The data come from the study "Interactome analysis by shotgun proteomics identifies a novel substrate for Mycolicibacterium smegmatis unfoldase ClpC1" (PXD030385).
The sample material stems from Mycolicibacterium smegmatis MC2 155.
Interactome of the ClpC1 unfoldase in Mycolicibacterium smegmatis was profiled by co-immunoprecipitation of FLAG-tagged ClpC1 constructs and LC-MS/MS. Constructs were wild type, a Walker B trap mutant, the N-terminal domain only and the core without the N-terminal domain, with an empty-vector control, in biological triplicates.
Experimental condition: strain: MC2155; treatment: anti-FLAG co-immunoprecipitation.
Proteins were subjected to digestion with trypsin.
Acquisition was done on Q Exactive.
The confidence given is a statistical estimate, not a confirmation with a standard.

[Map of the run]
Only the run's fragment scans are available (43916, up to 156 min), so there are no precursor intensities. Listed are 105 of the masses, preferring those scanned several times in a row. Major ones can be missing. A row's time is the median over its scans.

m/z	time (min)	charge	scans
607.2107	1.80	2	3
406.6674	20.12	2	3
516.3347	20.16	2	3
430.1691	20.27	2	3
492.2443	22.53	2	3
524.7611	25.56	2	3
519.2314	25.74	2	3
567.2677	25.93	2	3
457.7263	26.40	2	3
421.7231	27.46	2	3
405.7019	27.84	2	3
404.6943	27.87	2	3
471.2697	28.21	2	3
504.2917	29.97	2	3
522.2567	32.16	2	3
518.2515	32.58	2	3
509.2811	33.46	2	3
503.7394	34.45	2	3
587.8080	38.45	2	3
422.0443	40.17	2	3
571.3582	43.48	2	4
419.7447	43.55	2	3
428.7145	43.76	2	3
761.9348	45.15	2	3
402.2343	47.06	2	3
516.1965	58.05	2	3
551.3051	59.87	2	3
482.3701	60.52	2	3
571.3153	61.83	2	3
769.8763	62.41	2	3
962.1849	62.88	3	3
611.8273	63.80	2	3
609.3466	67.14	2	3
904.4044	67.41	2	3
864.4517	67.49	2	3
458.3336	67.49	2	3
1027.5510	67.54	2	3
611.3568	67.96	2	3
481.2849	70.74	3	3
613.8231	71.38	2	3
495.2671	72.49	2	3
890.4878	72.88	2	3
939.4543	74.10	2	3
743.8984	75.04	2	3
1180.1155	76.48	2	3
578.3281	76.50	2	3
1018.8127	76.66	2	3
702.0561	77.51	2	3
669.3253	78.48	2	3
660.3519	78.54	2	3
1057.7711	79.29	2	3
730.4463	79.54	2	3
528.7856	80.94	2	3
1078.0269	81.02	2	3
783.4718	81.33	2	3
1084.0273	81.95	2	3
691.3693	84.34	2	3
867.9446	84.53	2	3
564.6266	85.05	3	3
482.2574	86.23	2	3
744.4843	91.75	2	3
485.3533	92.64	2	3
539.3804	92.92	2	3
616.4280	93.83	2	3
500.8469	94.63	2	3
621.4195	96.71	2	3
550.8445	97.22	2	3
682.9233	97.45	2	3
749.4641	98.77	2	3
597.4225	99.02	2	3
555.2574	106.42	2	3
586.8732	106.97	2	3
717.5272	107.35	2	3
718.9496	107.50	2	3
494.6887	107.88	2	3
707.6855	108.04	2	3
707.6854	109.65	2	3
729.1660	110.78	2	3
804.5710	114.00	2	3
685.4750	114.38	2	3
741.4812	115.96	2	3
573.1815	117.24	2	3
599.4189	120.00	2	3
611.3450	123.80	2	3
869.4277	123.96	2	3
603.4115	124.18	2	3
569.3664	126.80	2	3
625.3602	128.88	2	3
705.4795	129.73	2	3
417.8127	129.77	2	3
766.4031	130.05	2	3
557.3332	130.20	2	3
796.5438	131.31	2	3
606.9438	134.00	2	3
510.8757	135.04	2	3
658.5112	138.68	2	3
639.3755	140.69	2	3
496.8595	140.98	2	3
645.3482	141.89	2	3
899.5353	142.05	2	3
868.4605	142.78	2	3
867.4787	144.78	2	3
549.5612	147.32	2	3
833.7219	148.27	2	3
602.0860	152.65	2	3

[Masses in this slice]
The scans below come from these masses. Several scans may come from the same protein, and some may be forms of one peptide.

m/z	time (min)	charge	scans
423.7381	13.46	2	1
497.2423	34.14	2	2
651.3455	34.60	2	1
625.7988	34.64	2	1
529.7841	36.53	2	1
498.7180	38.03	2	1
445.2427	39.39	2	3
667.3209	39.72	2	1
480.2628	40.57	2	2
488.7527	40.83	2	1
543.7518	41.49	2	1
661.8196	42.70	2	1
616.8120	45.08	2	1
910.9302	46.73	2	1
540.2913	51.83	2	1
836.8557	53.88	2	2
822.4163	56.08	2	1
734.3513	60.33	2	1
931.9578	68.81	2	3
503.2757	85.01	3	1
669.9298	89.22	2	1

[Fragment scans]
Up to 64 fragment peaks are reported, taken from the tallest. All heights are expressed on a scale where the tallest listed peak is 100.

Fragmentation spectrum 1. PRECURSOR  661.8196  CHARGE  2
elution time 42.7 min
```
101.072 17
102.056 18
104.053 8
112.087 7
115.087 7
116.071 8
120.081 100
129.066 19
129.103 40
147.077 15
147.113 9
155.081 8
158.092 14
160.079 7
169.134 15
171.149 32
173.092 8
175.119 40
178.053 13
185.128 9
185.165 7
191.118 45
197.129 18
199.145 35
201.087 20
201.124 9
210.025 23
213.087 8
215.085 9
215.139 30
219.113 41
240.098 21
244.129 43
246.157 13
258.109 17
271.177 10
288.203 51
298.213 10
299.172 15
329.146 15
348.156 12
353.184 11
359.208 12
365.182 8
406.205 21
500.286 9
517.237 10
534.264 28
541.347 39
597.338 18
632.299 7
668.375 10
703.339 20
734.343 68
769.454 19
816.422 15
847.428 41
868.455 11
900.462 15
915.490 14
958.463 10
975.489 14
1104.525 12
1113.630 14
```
ID: FAEQLAEQGSSR
Conf.: 99%
Protein: Trigger factor (tig, A0R199)
What each peak is:
  175.119 y1
  406.205 y4
  534.264 y5
  734.343 y7
  847.428 y8
  975.489 y9
  1104.525 y10
  219.113 b2
  348.156 b3
  158.092 y1-17
  517.237 y5-17
  958.463 y9-17
  191.118 a2
  329.146 int. AEQ
  101.072 imm. Q
  102.056 imm. E
  112.087 imm. R-17
  120.081 imm. F

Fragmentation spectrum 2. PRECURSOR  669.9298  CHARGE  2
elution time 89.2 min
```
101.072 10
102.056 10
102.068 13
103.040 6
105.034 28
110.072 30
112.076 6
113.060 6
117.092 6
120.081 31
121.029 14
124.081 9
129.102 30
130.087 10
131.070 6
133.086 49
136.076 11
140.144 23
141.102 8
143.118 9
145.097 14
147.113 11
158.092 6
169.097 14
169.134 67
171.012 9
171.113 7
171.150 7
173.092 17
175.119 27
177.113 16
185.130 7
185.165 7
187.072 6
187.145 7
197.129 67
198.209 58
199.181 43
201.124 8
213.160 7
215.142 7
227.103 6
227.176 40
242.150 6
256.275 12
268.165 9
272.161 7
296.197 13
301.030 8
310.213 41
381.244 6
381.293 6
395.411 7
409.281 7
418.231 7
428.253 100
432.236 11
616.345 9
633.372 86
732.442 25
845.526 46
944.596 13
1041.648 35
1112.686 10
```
ID: LLAPVLVPVVYR
Conf.: 99%
Protein: Uncharacterized protein (MSMEG_6434, A0R659)
What each peak is:
  175.119 y1
  633.372 y5
  732.442 y6
  845.526 y7
  944.596 y8
  1041.648 y9
  1112.686 y10
  227.176 b2
  158.092 y1-17
  616.345 y5-17
  199.181 a2
  268.165 int. APV
  296.197 int. VPV
  310.213 int. PVL
  409.281 int. PVLV
  136.076 imm. Y

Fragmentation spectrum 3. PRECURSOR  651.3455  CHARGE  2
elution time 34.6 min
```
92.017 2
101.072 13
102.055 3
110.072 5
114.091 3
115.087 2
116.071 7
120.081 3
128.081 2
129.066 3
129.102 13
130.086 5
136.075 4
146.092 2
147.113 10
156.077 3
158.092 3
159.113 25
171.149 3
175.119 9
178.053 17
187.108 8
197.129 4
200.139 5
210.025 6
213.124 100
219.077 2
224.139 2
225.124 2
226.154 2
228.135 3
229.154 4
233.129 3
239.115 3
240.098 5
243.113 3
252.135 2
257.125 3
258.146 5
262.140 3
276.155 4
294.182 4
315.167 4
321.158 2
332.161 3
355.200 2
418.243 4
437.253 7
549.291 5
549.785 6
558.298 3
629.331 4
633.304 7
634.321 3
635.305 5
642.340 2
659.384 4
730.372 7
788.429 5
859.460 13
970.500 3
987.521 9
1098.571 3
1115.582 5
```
ID: SVQQAEQIRDK
Conf.: 99%
Protein: Trigger factor (tig, A0R199)
What each peak is:
  147.113 y1
  262.140 y2
  418.243 y3
  659.384 y5
  788.429 y6
  859.460 y7
  987.521 y8
  1115.582 y9
  558.298 y9^2
  187.108 b2
  315.167 b3
  129.102 y1-18
  130.086 y1-17
  970.500 y8-17
  549.291 y9-18^2
  549.785 y9-17^2
  159.113 a2
  642.340 precursor-18^2
  101.072 imm. Q
  102.055 imm. E

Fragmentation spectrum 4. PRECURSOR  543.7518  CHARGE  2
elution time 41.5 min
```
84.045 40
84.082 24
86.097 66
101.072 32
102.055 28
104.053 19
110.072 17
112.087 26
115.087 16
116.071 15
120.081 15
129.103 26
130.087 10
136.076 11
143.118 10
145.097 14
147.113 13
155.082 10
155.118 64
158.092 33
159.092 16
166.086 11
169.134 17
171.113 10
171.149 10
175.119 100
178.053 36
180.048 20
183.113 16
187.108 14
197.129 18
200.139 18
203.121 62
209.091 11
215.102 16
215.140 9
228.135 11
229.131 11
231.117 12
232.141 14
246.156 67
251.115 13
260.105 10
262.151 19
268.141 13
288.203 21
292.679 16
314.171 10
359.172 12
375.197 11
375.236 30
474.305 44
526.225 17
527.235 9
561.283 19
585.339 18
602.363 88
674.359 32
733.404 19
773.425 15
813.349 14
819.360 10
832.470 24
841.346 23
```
ID: (-17.03)-QREEWEAR
Conf.: 99%
Protein: Small ribosomal subunit protein bS1 (rpsA, A0QYY6)
What each peak is:
  175.119 y1
  246.156 y2
  375.197 y3
  561.283 y4
  819.360 y6
  268.141 b2
  526.225 b4
  841.346 b6
  158.092 y1-17
  229.131 y2-17
  251.115 b2-17
  84.045 a1
  813.349 a6
  101.072 imm. Q
  102.055 imm. E
  112.087 imm. R-17
  159.092 imm. W

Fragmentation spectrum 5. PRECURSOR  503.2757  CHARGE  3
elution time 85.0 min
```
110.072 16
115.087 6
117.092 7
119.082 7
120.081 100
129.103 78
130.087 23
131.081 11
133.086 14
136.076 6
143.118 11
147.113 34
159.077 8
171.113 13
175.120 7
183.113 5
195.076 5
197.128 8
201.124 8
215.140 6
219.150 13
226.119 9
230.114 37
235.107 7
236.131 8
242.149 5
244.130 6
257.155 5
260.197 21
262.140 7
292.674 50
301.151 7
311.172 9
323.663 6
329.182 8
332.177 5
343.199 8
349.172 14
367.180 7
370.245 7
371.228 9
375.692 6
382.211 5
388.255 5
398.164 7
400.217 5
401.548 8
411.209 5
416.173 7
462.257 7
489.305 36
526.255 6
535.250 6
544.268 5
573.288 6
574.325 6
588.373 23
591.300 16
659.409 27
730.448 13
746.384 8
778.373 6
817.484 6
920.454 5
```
ID: KGDKDFSAAVTQIK
Conf.: 99%
Protein: Extracellular ligand-binding receptor (MSMEI_3164, I7G1I1)
What each peak is:
  147.113 y1
  260.197 y2
  388.255 y3
  489.305 y4
  588.373 y5
  659.409 y6
  730.448 y7
  817.484 y8
  301.151 b3
  544.268 b5
  778.373 b7
  920.454 b9
  129.103 y1-18
  130.087 y1-17
  370.245 y3-18
  371.228 y3-17
  230.114 int. SAA
  242.149 int. AAV
  311.172 int. VTQ-18
  329.182 int. VTQ
  343.199 int. TQI
  400.217 int. AVTQ
  120.081 imm. F

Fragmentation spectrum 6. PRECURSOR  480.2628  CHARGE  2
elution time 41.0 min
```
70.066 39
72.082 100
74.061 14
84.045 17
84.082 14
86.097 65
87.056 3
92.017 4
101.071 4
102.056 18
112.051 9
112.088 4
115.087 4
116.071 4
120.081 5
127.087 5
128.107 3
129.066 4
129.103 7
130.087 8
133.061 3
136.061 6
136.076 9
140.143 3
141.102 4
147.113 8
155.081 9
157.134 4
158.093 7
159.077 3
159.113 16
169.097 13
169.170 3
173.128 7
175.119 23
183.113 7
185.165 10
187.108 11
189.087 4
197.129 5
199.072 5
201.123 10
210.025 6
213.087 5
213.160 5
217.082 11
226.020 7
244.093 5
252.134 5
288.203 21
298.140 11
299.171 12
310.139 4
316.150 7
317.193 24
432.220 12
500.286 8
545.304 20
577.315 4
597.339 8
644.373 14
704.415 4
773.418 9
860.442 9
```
ID: VSEVLDAAR
Conf.: 99%
Protein: Probable dual-specificity RNA methyltransferase RlmN (rlmN, A0QVE4)
What each peak is:
  175.119 y1
  317.193 y3
  432.220 y4
  545.304 y5
  644.373 y6
  773.418 y7
  860.442 y8
  187.108 b2
  316.150 b3
  158.093 y1-17
  169.097 b2-18
  298.140 b3-18
  159.113 a2
  185.165 int. VL-28
  189.087 int. SE-28
  199.072 int. SE-18
  213.160 int. VL
  217.082 int. SE
  72.082 imm. V
  84.045 imm. E-18
  86.097 imm. L/I
  102.056 imm. E
  112.088 imm. R-17

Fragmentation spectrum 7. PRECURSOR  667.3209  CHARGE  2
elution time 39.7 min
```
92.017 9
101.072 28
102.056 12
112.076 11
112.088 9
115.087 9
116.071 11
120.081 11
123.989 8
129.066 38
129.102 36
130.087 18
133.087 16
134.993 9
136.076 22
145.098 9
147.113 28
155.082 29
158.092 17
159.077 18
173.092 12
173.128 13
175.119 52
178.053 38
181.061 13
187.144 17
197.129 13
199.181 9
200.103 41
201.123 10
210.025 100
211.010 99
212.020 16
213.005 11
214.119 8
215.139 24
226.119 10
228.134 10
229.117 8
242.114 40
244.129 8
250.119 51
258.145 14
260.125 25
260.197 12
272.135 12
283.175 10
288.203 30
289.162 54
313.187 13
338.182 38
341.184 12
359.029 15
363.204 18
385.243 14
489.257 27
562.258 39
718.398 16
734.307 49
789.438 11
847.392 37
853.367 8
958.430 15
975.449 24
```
ID: TGTVQLGDTGDNR
Conf.: 99%
Protein: Penicillin-binding protein 1A (ponA1, A0R7G2)
What each peak is:
  175.119 y1
  289.162 y2
  562.258 y5
  734.307 y7
  847.392 y8
  975.449 y9
  159.077 b2
  260.125 b3
  158.092 y1-17
  272.135 y2-17
  958.430 y9-17
  242.114 b3-18
  341.184 b4-18
  258.145 int. GTV
  101.072 imm. Q
  112.088 imm. R-17

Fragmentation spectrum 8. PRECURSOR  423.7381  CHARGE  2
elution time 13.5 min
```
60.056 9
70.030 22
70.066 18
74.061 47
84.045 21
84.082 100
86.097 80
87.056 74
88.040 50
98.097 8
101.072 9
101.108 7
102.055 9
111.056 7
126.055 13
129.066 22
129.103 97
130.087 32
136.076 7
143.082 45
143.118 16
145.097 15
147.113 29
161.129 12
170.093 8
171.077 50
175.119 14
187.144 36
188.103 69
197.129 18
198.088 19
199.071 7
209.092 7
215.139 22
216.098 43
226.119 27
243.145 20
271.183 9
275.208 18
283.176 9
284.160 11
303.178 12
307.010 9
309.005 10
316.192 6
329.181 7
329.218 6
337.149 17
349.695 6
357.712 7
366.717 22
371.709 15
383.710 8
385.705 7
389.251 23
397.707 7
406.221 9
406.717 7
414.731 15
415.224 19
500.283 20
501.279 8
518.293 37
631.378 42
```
ID: NTLENKK
Conf.: 99%
Protein: Extracellular ligand-binding receptor (MSMEI_3164, I7G1I1)
What each peak is:
  147.113 y1
  275.208 y2
  389.251 y3
  518.293 y4
  631.378 y5
  316.192 y5^2
  366.717 y6^2
  216.098 b2
  329.181 b3
  129.103 y1-18
  130.087 y1-17
  500.283 y4-18
  357.712 y6-18^2
  198.088 b2-18
  199.071 b2-17
  87.056 a1
  188.103 a2
  414.731 precursor-18^2
  415.224 precursor-17^2
  74.061 imm. T
  84.045 imm. E-18
  84.082 imm. K-17
  86.097 imm. L/I
  101.108 imm. K
  102.055 imm. E

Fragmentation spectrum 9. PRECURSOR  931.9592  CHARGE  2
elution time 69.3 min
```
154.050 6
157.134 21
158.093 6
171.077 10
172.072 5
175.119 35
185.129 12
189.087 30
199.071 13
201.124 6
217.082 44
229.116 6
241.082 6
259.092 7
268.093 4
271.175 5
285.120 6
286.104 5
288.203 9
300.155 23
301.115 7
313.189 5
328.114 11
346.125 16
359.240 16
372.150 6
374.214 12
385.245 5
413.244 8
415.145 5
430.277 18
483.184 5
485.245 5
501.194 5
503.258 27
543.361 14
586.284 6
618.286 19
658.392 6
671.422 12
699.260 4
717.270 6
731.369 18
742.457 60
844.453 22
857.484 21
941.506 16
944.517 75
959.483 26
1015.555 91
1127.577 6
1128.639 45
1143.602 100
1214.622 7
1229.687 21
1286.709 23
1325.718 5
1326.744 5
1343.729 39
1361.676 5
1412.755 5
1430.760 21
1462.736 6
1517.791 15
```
ID: SEESSGGTLASDAQLAALR
Conf.: 99%
Protein: Small ribosomal subunit protein bS1 (rpsA, A0QYY6)
What each peak is:
  175.119 y1
  288.203 y2
  359.240 y3
  430.277 y4
  543.361 y5
  671.422 y6
  742.457 y7
  857.484 y8
  944.517 y9
  1015.555 y10
  1128.639 y11
  1229.687 y12
  1286.709 y13
  1343.729 y14
  1430.760 y15
  1517.791 y16
  217.082 b2
  346.125 b3
  158.093 y1-17
  271.175 y2-17
  1325.718 y14-18
  1412.755 y15-18
  199.071 b2-18
  328.114 b3-18
  415.145 b4-18
  717.270 b8-18
  189.087 a2
  157.134 int. LA-28
  185.129 int. LA
  241.082 int. EE-18
  259.092 int. EE
  313.189 int. AQL

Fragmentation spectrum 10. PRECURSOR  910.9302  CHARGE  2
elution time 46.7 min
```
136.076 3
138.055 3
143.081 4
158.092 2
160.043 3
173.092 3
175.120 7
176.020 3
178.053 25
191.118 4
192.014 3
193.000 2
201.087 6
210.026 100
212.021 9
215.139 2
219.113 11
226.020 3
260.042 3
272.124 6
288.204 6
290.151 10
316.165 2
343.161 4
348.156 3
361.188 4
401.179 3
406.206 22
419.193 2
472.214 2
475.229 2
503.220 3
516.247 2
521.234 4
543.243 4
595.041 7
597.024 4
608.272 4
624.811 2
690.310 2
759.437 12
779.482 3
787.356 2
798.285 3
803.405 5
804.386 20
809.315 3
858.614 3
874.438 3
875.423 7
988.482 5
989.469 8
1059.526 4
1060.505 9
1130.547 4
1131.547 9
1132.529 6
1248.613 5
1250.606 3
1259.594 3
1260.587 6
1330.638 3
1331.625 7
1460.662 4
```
ID: FAAAEAEAANAPVSN(+0.98)GSSR
Conf.: 99%
Protein: Small ribosomal subunit protein bS1 (rpsA, A0QYY6)
What each peak is:
  175.120 y1
  406.206 y4
  521.234 y5
  804.386 y8
  875.423 y9
  989.469 y10
  1060.505 y11
  1131.547 y12
  1260.587 y13
  1331.625 y14
  1460.662 y15
  219.113 b2
  290.151 b3
  361.188 b4
  690.310 b7
  158.092 y1-17
  503.220 y5-18
  787.356 y8-17
  191.118 a2
  272.124 int. AAE
  343.161 int. AAAE
  543.243 int. PVSN(+0.98)GS

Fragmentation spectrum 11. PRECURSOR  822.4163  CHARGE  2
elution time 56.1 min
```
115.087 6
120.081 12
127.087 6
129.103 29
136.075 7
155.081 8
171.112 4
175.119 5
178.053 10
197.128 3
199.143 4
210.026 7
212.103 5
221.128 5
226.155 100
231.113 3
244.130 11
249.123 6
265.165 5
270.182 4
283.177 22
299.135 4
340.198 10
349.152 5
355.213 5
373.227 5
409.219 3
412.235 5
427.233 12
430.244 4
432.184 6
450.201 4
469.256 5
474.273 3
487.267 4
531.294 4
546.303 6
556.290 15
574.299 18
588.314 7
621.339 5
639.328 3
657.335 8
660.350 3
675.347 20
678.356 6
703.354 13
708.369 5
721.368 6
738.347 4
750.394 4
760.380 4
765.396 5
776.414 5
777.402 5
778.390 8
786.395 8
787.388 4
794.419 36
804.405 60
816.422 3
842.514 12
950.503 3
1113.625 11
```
ID: GGPPNN(+0.98)GVVLGQYQSR
Conf.: 30%
Protein: Penicillin-binding protein 1A (ponA1, A0R7G2), if the peptide is right
What each peak is:
  175.119 y1
  738.347 y6
  950.503 y8
  212.103 b3
  136.075 imm. Y

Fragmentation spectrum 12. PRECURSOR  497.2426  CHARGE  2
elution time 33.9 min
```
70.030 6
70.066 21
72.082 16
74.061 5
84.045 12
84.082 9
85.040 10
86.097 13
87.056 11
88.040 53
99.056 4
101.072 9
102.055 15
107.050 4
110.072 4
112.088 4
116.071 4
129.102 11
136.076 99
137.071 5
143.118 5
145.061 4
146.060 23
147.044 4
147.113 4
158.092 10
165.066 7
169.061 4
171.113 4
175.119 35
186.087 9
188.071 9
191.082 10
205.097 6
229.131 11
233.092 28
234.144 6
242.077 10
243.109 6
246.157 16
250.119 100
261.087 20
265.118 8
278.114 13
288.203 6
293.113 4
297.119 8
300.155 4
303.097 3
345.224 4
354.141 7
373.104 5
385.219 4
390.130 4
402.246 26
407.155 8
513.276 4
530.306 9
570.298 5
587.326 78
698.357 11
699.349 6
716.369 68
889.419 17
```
ID: NYEGQGVAR
Conf.: 99%
Protein: Extracellular ligand-binding receptor (MSMEI_3164, I7G1I1)
What each peak is:
  175.119 y1
  246.157 y2
  345.224 y3
  402.246 y4
  530.306 y5
  587.326 y6
  716.369 y7
  278.114 b2
  407.155 b3
  158.092 y1-17
  229.131 y2-17
  385.219 y4-17
  513.276 y5-17
  570.298 y6-17
  698.357 y7-18
  699.349 y7-17
  261.087 b2-17
  390.130 b3-17
  87.056 a1
  250.119 a2
  143.118 int. VA-28
  171.113 int. VA
  186.087 int. GQ
  243.109 int. GQG
  265.118 int. YE-28
  293.113 int. YE
  72.082 imm. V
  84.045 imm. E-18
  101.072 imm. Q
  102.055 imm. E
  112.088 imm. R-17
  136.076 imm. Y

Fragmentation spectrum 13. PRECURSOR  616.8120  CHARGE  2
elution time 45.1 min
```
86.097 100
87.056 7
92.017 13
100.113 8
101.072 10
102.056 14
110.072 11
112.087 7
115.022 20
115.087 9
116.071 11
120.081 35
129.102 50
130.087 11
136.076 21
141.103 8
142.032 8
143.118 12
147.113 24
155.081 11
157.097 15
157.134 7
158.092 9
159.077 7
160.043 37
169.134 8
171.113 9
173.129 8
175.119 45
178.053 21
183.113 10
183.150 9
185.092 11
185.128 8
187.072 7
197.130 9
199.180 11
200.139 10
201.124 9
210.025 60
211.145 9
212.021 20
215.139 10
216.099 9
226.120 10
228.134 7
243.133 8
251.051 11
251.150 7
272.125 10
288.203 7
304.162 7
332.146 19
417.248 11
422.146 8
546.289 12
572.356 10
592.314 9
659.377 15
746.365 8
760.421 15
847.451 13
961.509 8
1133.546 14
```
ID: VGDNSTLELER
Conf.: 99%
Protein: Trehalose import ATP-binding protein SugC (MSMEI_5420, I7GEG9)
What each peak is:
  175.119 y1
  304.162 y2
  417.248 y3
  546.289 y4
  659.377 y5
  760.421 y6
  847.451 y7
  1133.546 y10
  157.097 b2
  272.125 b3
  158.092 y1-17
  129.102 a2
  86.097 imm. L/I
  87.056 imm. N
  102.056 imm. E
  112.087 imm. R-17

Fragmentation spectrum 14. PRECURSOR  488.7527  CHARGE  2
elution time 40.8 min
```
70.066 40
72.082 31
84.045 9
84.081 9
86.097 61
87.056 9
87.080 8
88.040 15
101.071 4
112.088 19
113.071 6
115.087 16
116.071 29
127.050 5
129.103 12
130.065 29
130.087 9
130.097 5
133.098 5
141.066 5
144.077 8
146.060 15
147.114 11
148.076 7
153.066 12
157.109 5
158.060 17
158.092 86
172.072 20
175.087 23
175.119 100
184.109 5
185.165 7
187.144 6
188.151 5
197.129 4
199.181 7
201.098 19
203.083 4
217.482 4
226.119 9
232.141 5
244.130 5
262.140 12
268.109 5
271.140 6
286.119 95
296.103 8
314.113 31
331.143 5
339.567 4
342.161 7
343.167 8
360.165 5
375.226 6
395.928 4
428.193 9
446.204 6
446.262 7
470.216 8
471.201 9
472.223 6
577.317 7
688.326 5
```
ID: NGVQMAIDK at M+1
Conf.: 85%
Protein: Extracellular ligand-binding receptor (MSMEI_3164, I7G1I1)
What each peak is:
  147.114 y1
  262.140 y2
  375.226 y3
  446.262 y4
  172.072 b2
  271.140 b3
  129.103 y1-18
  130.087 y1-17
  244.130 y2-18
  87.056 a1
  144.077 a2
  72.082 imm. V
  84.045 imm. Q-17
  84.081 imm. K-17
  86.097 imm. L/I
  88.040 imm. D
  101.071 imm. Q

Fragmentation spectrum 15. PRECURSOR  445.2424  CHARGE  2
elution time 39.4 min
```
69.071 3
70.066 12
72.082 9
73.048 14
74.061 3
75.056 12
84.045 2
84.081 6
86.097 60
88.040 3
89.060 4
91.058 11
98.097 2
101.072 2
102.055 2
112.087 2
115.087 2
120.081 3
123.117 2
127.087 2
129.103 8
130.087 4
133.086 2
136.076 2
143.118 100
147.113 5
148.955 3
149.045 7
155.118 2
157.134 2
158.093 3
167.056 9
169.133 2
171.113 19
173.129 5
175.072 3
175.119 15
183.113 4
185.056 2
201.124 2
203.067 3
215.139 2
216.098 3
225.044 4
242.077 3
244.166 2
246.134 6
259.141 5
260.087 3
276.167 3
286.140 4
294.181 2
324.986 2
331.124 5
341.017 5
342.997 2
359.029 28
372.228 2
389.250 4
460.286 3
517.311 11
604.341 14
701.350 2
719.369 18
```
ID: GIDSGAITR
Conf.: 99%
Protein: Extracellular ligand-binding receptor (MSMEI_3164, I7G1I1)
What each peak is:
  175.119 y1
  276.167 y2
  389.250 y3
  460.286 y4
  517.311 y5
  604.341 y6
  719.369 y7
  171.113 b2
  286.140 b3
  158.093 y1-17
  259.141 y2-17
  372.228 y3-17
  143.118 a2
  175.072 int. DS-28
  185.056 int. DS-18
  203.067 int. DS
  215.139 int. IT
  216.098 int. SGA
  242.077 int. DSG-18
  260.087 int. DSG
  331.124 int. DSGA
  74.061 imm. T
  86.097 imm. L/I
  88.040 imm. D
  112.087 imm. R-17

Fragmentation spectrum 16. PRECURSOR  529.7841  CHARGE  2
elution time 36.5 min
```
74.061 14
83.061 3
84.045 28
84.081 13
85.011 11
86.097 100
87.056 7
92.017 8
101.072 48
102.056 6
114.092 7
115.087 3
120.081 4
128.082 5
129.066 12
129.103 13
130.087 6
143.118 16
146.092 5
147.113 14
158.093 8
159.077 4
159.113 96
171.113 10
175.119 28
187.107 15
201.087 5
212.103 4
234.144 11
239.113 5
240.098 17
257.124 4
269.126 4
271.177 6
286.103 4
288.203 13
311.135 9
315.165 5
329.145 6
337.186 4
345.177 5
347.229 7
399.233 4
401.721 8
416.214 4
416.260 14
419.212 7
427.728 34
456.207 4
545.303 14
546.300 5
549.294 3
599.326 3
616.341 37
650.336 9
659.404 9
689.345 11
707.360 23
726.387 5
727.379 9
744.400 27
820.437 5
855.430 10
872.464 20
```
Relative to scan 3, the neutral mass is about 243.12 Da lighter. Shared peaks include that scan's b2 and b3. Shifted by that mass: that scan's y3 to 175.119 (y1 here), y5 to 416.260 (y3 here), y6 to 545.303 (y4 here), y7 to 616.341 (y5 here), y8 to 744.400 (y6 here).
ID: SVQQAEQIR
Conf.: 99%
Protein: Trigger factor (tig, A0R199)
What each peak is:
  175.119 y1
  288.203 y2
  416.260 y3
  545.303 y4
  616.341 y5
  744.400 y6
  872.464 y7
  187.107 b2
  315.165 b3
  158.093 y1-17
  271.177 y2-17
  399.233 y3-17
  726.387 y6-18
  727.379 y6-17
  855.430 y7-17
  427.728 y7-18^2
  159.113 a2
  201.087 int. AE
  257.124 int. QQ
  311.135 int. QAE-18
  329.145 int. QAE
  84.045 imm. E-18
  86.097 imm. L/I
  101.072 imm. Q
  102.056 imm. E

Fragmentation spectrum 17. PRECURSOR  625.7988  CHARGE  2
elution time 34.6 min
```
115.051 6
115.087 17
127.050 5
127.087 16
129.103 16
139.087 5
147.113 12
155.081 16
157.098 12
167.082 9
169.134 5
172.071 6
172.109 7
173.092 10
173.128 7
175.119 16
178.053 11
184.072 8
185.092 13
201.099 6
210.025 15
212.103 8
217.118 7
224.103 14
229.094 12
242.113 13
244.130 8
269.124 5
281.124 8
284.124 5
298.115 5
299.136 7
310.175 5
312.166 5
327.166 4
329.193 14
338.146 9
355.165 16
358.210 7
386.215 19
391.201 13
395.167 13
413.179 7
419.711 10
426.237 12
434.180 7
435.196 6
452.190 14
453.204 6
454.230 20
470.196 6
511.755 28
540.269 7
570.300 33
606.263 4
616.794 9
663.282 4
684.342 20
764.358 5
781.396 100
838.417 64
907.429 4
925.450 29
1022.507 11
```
ID: GGGGPSGPGGPSGPGR
Conf.: 99%
Protein: Penicillin-binding protein 1A (ponA1, A0R7G2)
What each peak is:
  175.119 y1
  329.193 y3
  386.215 y4
  570.300 y6
  684.342 y8
  781.396 y9
  391.201 y9^2
  838.417 y10
  419.711 y10^2
  925.450 y11
  1022.507 y12
  511.755 y12^2
  540.269 y13^2
  115.051 b2
  172.071 b3
  229.094 b4
  413.179 b6
  470.196 b7
  312.166 y3-17
  395.167 b6-18
  452.190 b7-18
  606.263 b9-18
  663.282 b10-18
  201.099 a4
  616.794 precursor-18^2
  127.087 int. GP-28
  155.081 int. GP
  157.098 int. PS-28
  167.082 int. PS-18
  185.092 int. PS
  212.103 int. GGP
  224.103 int. GPS-18
  242.113 int. GPS
  269.124 int. GGGP
  299.136 int. GGPS

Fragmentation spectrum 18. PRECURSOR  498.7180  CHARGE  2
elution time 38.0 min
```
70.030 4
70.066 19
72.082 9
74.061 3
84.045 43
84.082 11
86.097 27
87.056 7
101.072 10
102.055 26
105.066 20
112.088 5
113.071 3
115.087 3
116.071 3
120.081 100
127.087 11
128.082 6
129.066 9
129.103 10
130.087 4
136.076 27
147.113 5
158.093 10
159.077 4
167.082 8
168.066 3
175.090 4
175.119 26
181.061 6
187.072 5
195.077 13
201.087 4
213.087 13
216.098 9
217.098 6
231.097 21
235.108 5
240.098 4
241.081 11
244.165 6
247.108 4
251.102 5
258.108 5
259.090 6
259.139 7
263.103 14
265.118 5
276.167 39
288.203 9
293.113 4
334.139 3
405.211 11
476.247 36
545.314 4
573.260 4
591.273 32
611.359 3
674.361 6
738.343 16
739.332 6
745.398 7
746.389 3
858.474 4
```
ID: EEFDAETR
Conf.: 99%
Protein: Trigger factor (tig, A0R199)
What each peak is:
  175.119 y1
  276.167 y2
  405.211 y3
  476.247 y4
  591.273 y5
  738.343 y6
  259.090 b2
  158.093 y1-17
  259.139 y2-17
  573.260 y5-18
  241.081 b2-18
  102.055 a1
  231.097 a2
  159.077 int. DA-28
  187.072 int. DA
  201.087 int. AE
  235.108 int. FD-28
  263.103 int. FD
  334.139 int. FDA
  74.061 imm. T
  84.045 imm. E-18
  112.088 imm. R-17
  120.081 imm. F

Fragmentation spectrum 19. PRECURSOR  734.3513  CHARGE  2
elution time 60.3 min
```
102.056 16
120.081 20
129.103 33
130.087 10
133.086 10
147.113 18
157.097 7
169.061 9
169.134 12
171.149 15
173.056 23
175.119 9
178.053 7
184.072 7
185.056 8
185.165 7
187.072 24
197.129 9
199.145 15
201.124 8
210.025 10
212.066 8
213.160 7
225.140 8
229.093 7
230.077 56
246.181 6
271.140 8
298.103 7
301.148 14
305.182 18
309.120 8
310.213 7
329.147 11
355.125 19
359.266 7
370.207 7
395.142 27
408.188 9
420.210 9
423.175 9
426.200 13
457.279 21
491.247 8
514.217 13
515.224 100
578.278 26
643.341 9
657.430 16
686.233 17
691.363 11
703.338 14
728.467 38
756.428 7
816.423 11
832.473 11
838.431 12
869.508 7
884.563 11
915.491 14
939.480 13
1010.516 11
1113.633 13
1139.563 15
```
ID: DGGVEATFISADGTK
Conf.: 99%
Protein: Extracellular ligand-binding receptor (MSMEI_3164, I7G1I1)
What each peak is:
  147.113 y1
  305.182 y3
  420.210 y4
  491.247 y5
  578.278 y6
  691.363 y7
  838.431 y8
  939.480 y9
  1010.516 y10
  1139.563 y11
  173.056 b2
  230.077 b3
  329.147 b4
  129.103 y1-18
  130.087 y1-17
  212.066 b3-18
  102.056 imm. E
  120.081 imm. F

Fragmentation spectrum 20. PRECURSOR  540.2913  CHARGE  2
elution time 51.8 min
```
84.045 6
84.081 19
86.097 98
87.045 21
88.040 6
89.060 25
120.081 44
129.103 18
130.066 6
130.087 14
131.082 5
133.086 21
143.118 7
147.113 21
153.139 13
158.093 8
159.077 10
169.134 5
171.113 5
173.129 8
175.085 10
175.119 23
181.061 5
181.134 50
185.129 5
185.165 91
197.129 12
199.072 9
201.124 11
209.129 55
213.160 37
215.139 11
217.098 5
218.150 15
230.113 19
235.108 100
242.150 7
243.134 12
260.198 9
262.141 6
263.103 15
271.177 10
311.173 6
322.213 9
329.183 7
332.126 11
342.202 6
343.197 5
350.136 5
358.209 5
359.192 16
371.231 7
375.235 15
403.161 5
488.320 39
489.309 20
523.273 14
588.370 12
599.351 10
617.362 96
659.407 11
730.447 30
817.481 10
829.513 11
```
Against scan 5, the neutral mass is about 428.24 Da lighter. Recurring here: that scan's y1, y2, y4, y5, y6, y7 and y8. Shifted by that mass: that scan's b7 to 350.136 (b3 here).
ID: DFSAAVTQIK
Conf.: 99%
Protein: Extracellular ligand-binding receptor (MSMEI_3164, I7G1I1)
What each peak is:
  147.113 y1
  260.198 y2
  489.309 y4
  588.370 y5
  659.407 y6
  730.447 y7
  817.481 y8
  263.103 b2
  350.136 b3
  129.103 y1-18
  130.087 y1-17
  371.231 y3-17
  332.126 b3-18
  403.161 b4-18
  88.040 a1
  235.108 a2
  230.113 int. SAA
  242.150 int. AAV
  311.173 int. VTQ-18
  329.183 int. VTQ
  343.197 int. TQI
  84.045 imm. Q-17
  84.081 imm. K-17
  86.097 imm. L/I
  120.081 imm. F

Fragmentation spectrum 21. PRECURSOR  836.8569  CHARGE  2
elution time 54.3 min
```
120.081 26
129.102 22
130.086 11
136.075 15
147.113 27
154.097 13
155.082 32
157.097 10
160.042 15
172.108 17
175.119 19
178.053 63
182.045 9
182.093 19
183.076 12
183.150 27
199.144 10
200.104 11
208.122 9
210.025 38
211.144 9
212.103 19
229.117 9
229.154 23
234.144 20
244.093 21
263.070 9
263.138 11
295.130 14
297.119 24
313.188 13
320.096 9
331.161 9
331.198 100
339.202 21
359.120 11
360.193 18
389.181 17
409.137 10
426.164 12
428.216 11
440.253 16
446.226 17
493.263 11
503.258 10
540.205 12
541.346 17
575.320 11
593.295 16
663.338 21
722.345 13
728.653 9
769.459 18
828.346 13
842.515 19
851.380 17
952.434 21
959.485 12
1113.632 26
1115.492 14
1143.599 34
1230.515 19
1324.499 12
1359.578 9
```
ID: QANEDYTEEFDPSK
Conf.: 99%
Protein: Small ribosomal subunit protein bS1 (rpsA, A0QYY6)
What each peak is:
  147.113 y1
  234.144 y2
  331.198 y3
  446.226 y4
  593.295 y5
  851.380 y7
  952.434 y8
  1115.492 y9
  1230.515 y10
  200.104 b2
  129.102 y1-18
  130.086 y1-17
  313.188 y3-18
  428.216 y4-18
  182.093 b2-18
  183.076 b2-17
  297.119 b3-17
  426.164 b4-17
  540.205 b5-18
  1324.499 b11-18
  172.108 a2
  828.346 precursor-17^2
  244.093 int. NE
  359.120 int. NED
  120.081 imm. F
  136.075 imm. Y

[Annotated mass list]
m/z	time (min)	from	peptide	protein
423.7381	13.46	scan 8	NTLENKK	Extracellular ligand-binding receptor (I7G1I1)
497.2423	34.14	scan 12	NYEGQGVAR	Extracellular ligand-binding receptor (I7G1I1)
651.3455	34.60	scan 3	SVQQAEQIRDK	tig
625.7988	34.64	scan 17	GGGGPSGPGGPSGPGR	ponA1
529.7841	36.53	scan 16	SVQQAEQIR	tig
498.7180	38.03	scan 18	EEFDAETR	tig
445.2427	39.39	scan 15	GIDSGAITR	Extracellular ligand-binding receptor (I7G1I1)
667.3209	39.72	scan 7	TGTVQLGDTGDNR	ponA1
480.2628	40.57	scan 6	VSEVLDAAR	rlmN
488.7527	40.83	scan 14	NGVQMAIDK at M+1	Extracellular ligand-binding receptor (I7G1I1)
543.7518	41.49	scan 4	(-17.03)-QREEWEAR	rpsA
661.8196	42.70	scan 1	FAEQLAEQGSSR	tig
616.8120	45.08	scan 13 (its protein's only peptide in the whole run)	VGDNSTLELER	Trehalose import ATP-binding protein SugC (I7GEG9) (rests on one peptide)
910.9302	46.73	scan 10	FAAAEAEAANAPVSN(+0.98)GSSR	rpsA
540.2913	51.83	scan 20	DFSAAVTQIK	Extracellular ligand-binding receptor (I7G1I1)
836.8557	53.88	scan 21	QANEDYTEEFDPSK	rpsA
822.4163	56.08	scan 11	GGPPNN(+0.98)GVVLGQYQSR (only a guess)	ponA1, if the peptide is right
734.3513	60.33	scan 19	DGGVEATFISADGTK	Extracellular ligand-binding receptor (I7G1I1)
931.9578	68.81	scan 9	SEESSGGTLASDAQLAALR	rpsA
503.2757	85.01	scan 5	KGDKDFSAAVTQIK	Extracellular ligand-binding receptor (I7G1I1)
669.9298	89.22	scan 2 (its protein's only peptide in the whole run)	LLAPVLVPVVYR	Uncharacterized protein (A0R659) (rests on one peptide)

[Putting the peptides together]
- Scans 1, 3, 16 and 18: 4 peptides of Trigger factor (tig, A0R199). These scans cover residues 275-285 and 325-344 of its 469 residues.
- Scans 4, 9, 10 and 21: 4 peptides of Small ribosomal subunit protein bS1 (rpsA, A0QYY6). These scans cover residues 364-377, 410-417 and 435-472 of its 479 residues.
- Scans 5, 8, 12, 14, 15, 19 and 20: 7 peptides of Extracellular ligand-binding receptor (MSMEI_3164, I7G1I1). These scans cover residues 97-105, 206-212, 248-261, 286-300, 357-365 and 374-382 of its 403 residues.
- Scans 7 and 17: 2 peptides of Penicillin-binding protein 1A (ponA1, A0R7G2). These scans cover residues 47-62 and 620-632 of its 785 residues. Scan 11 may belong here too.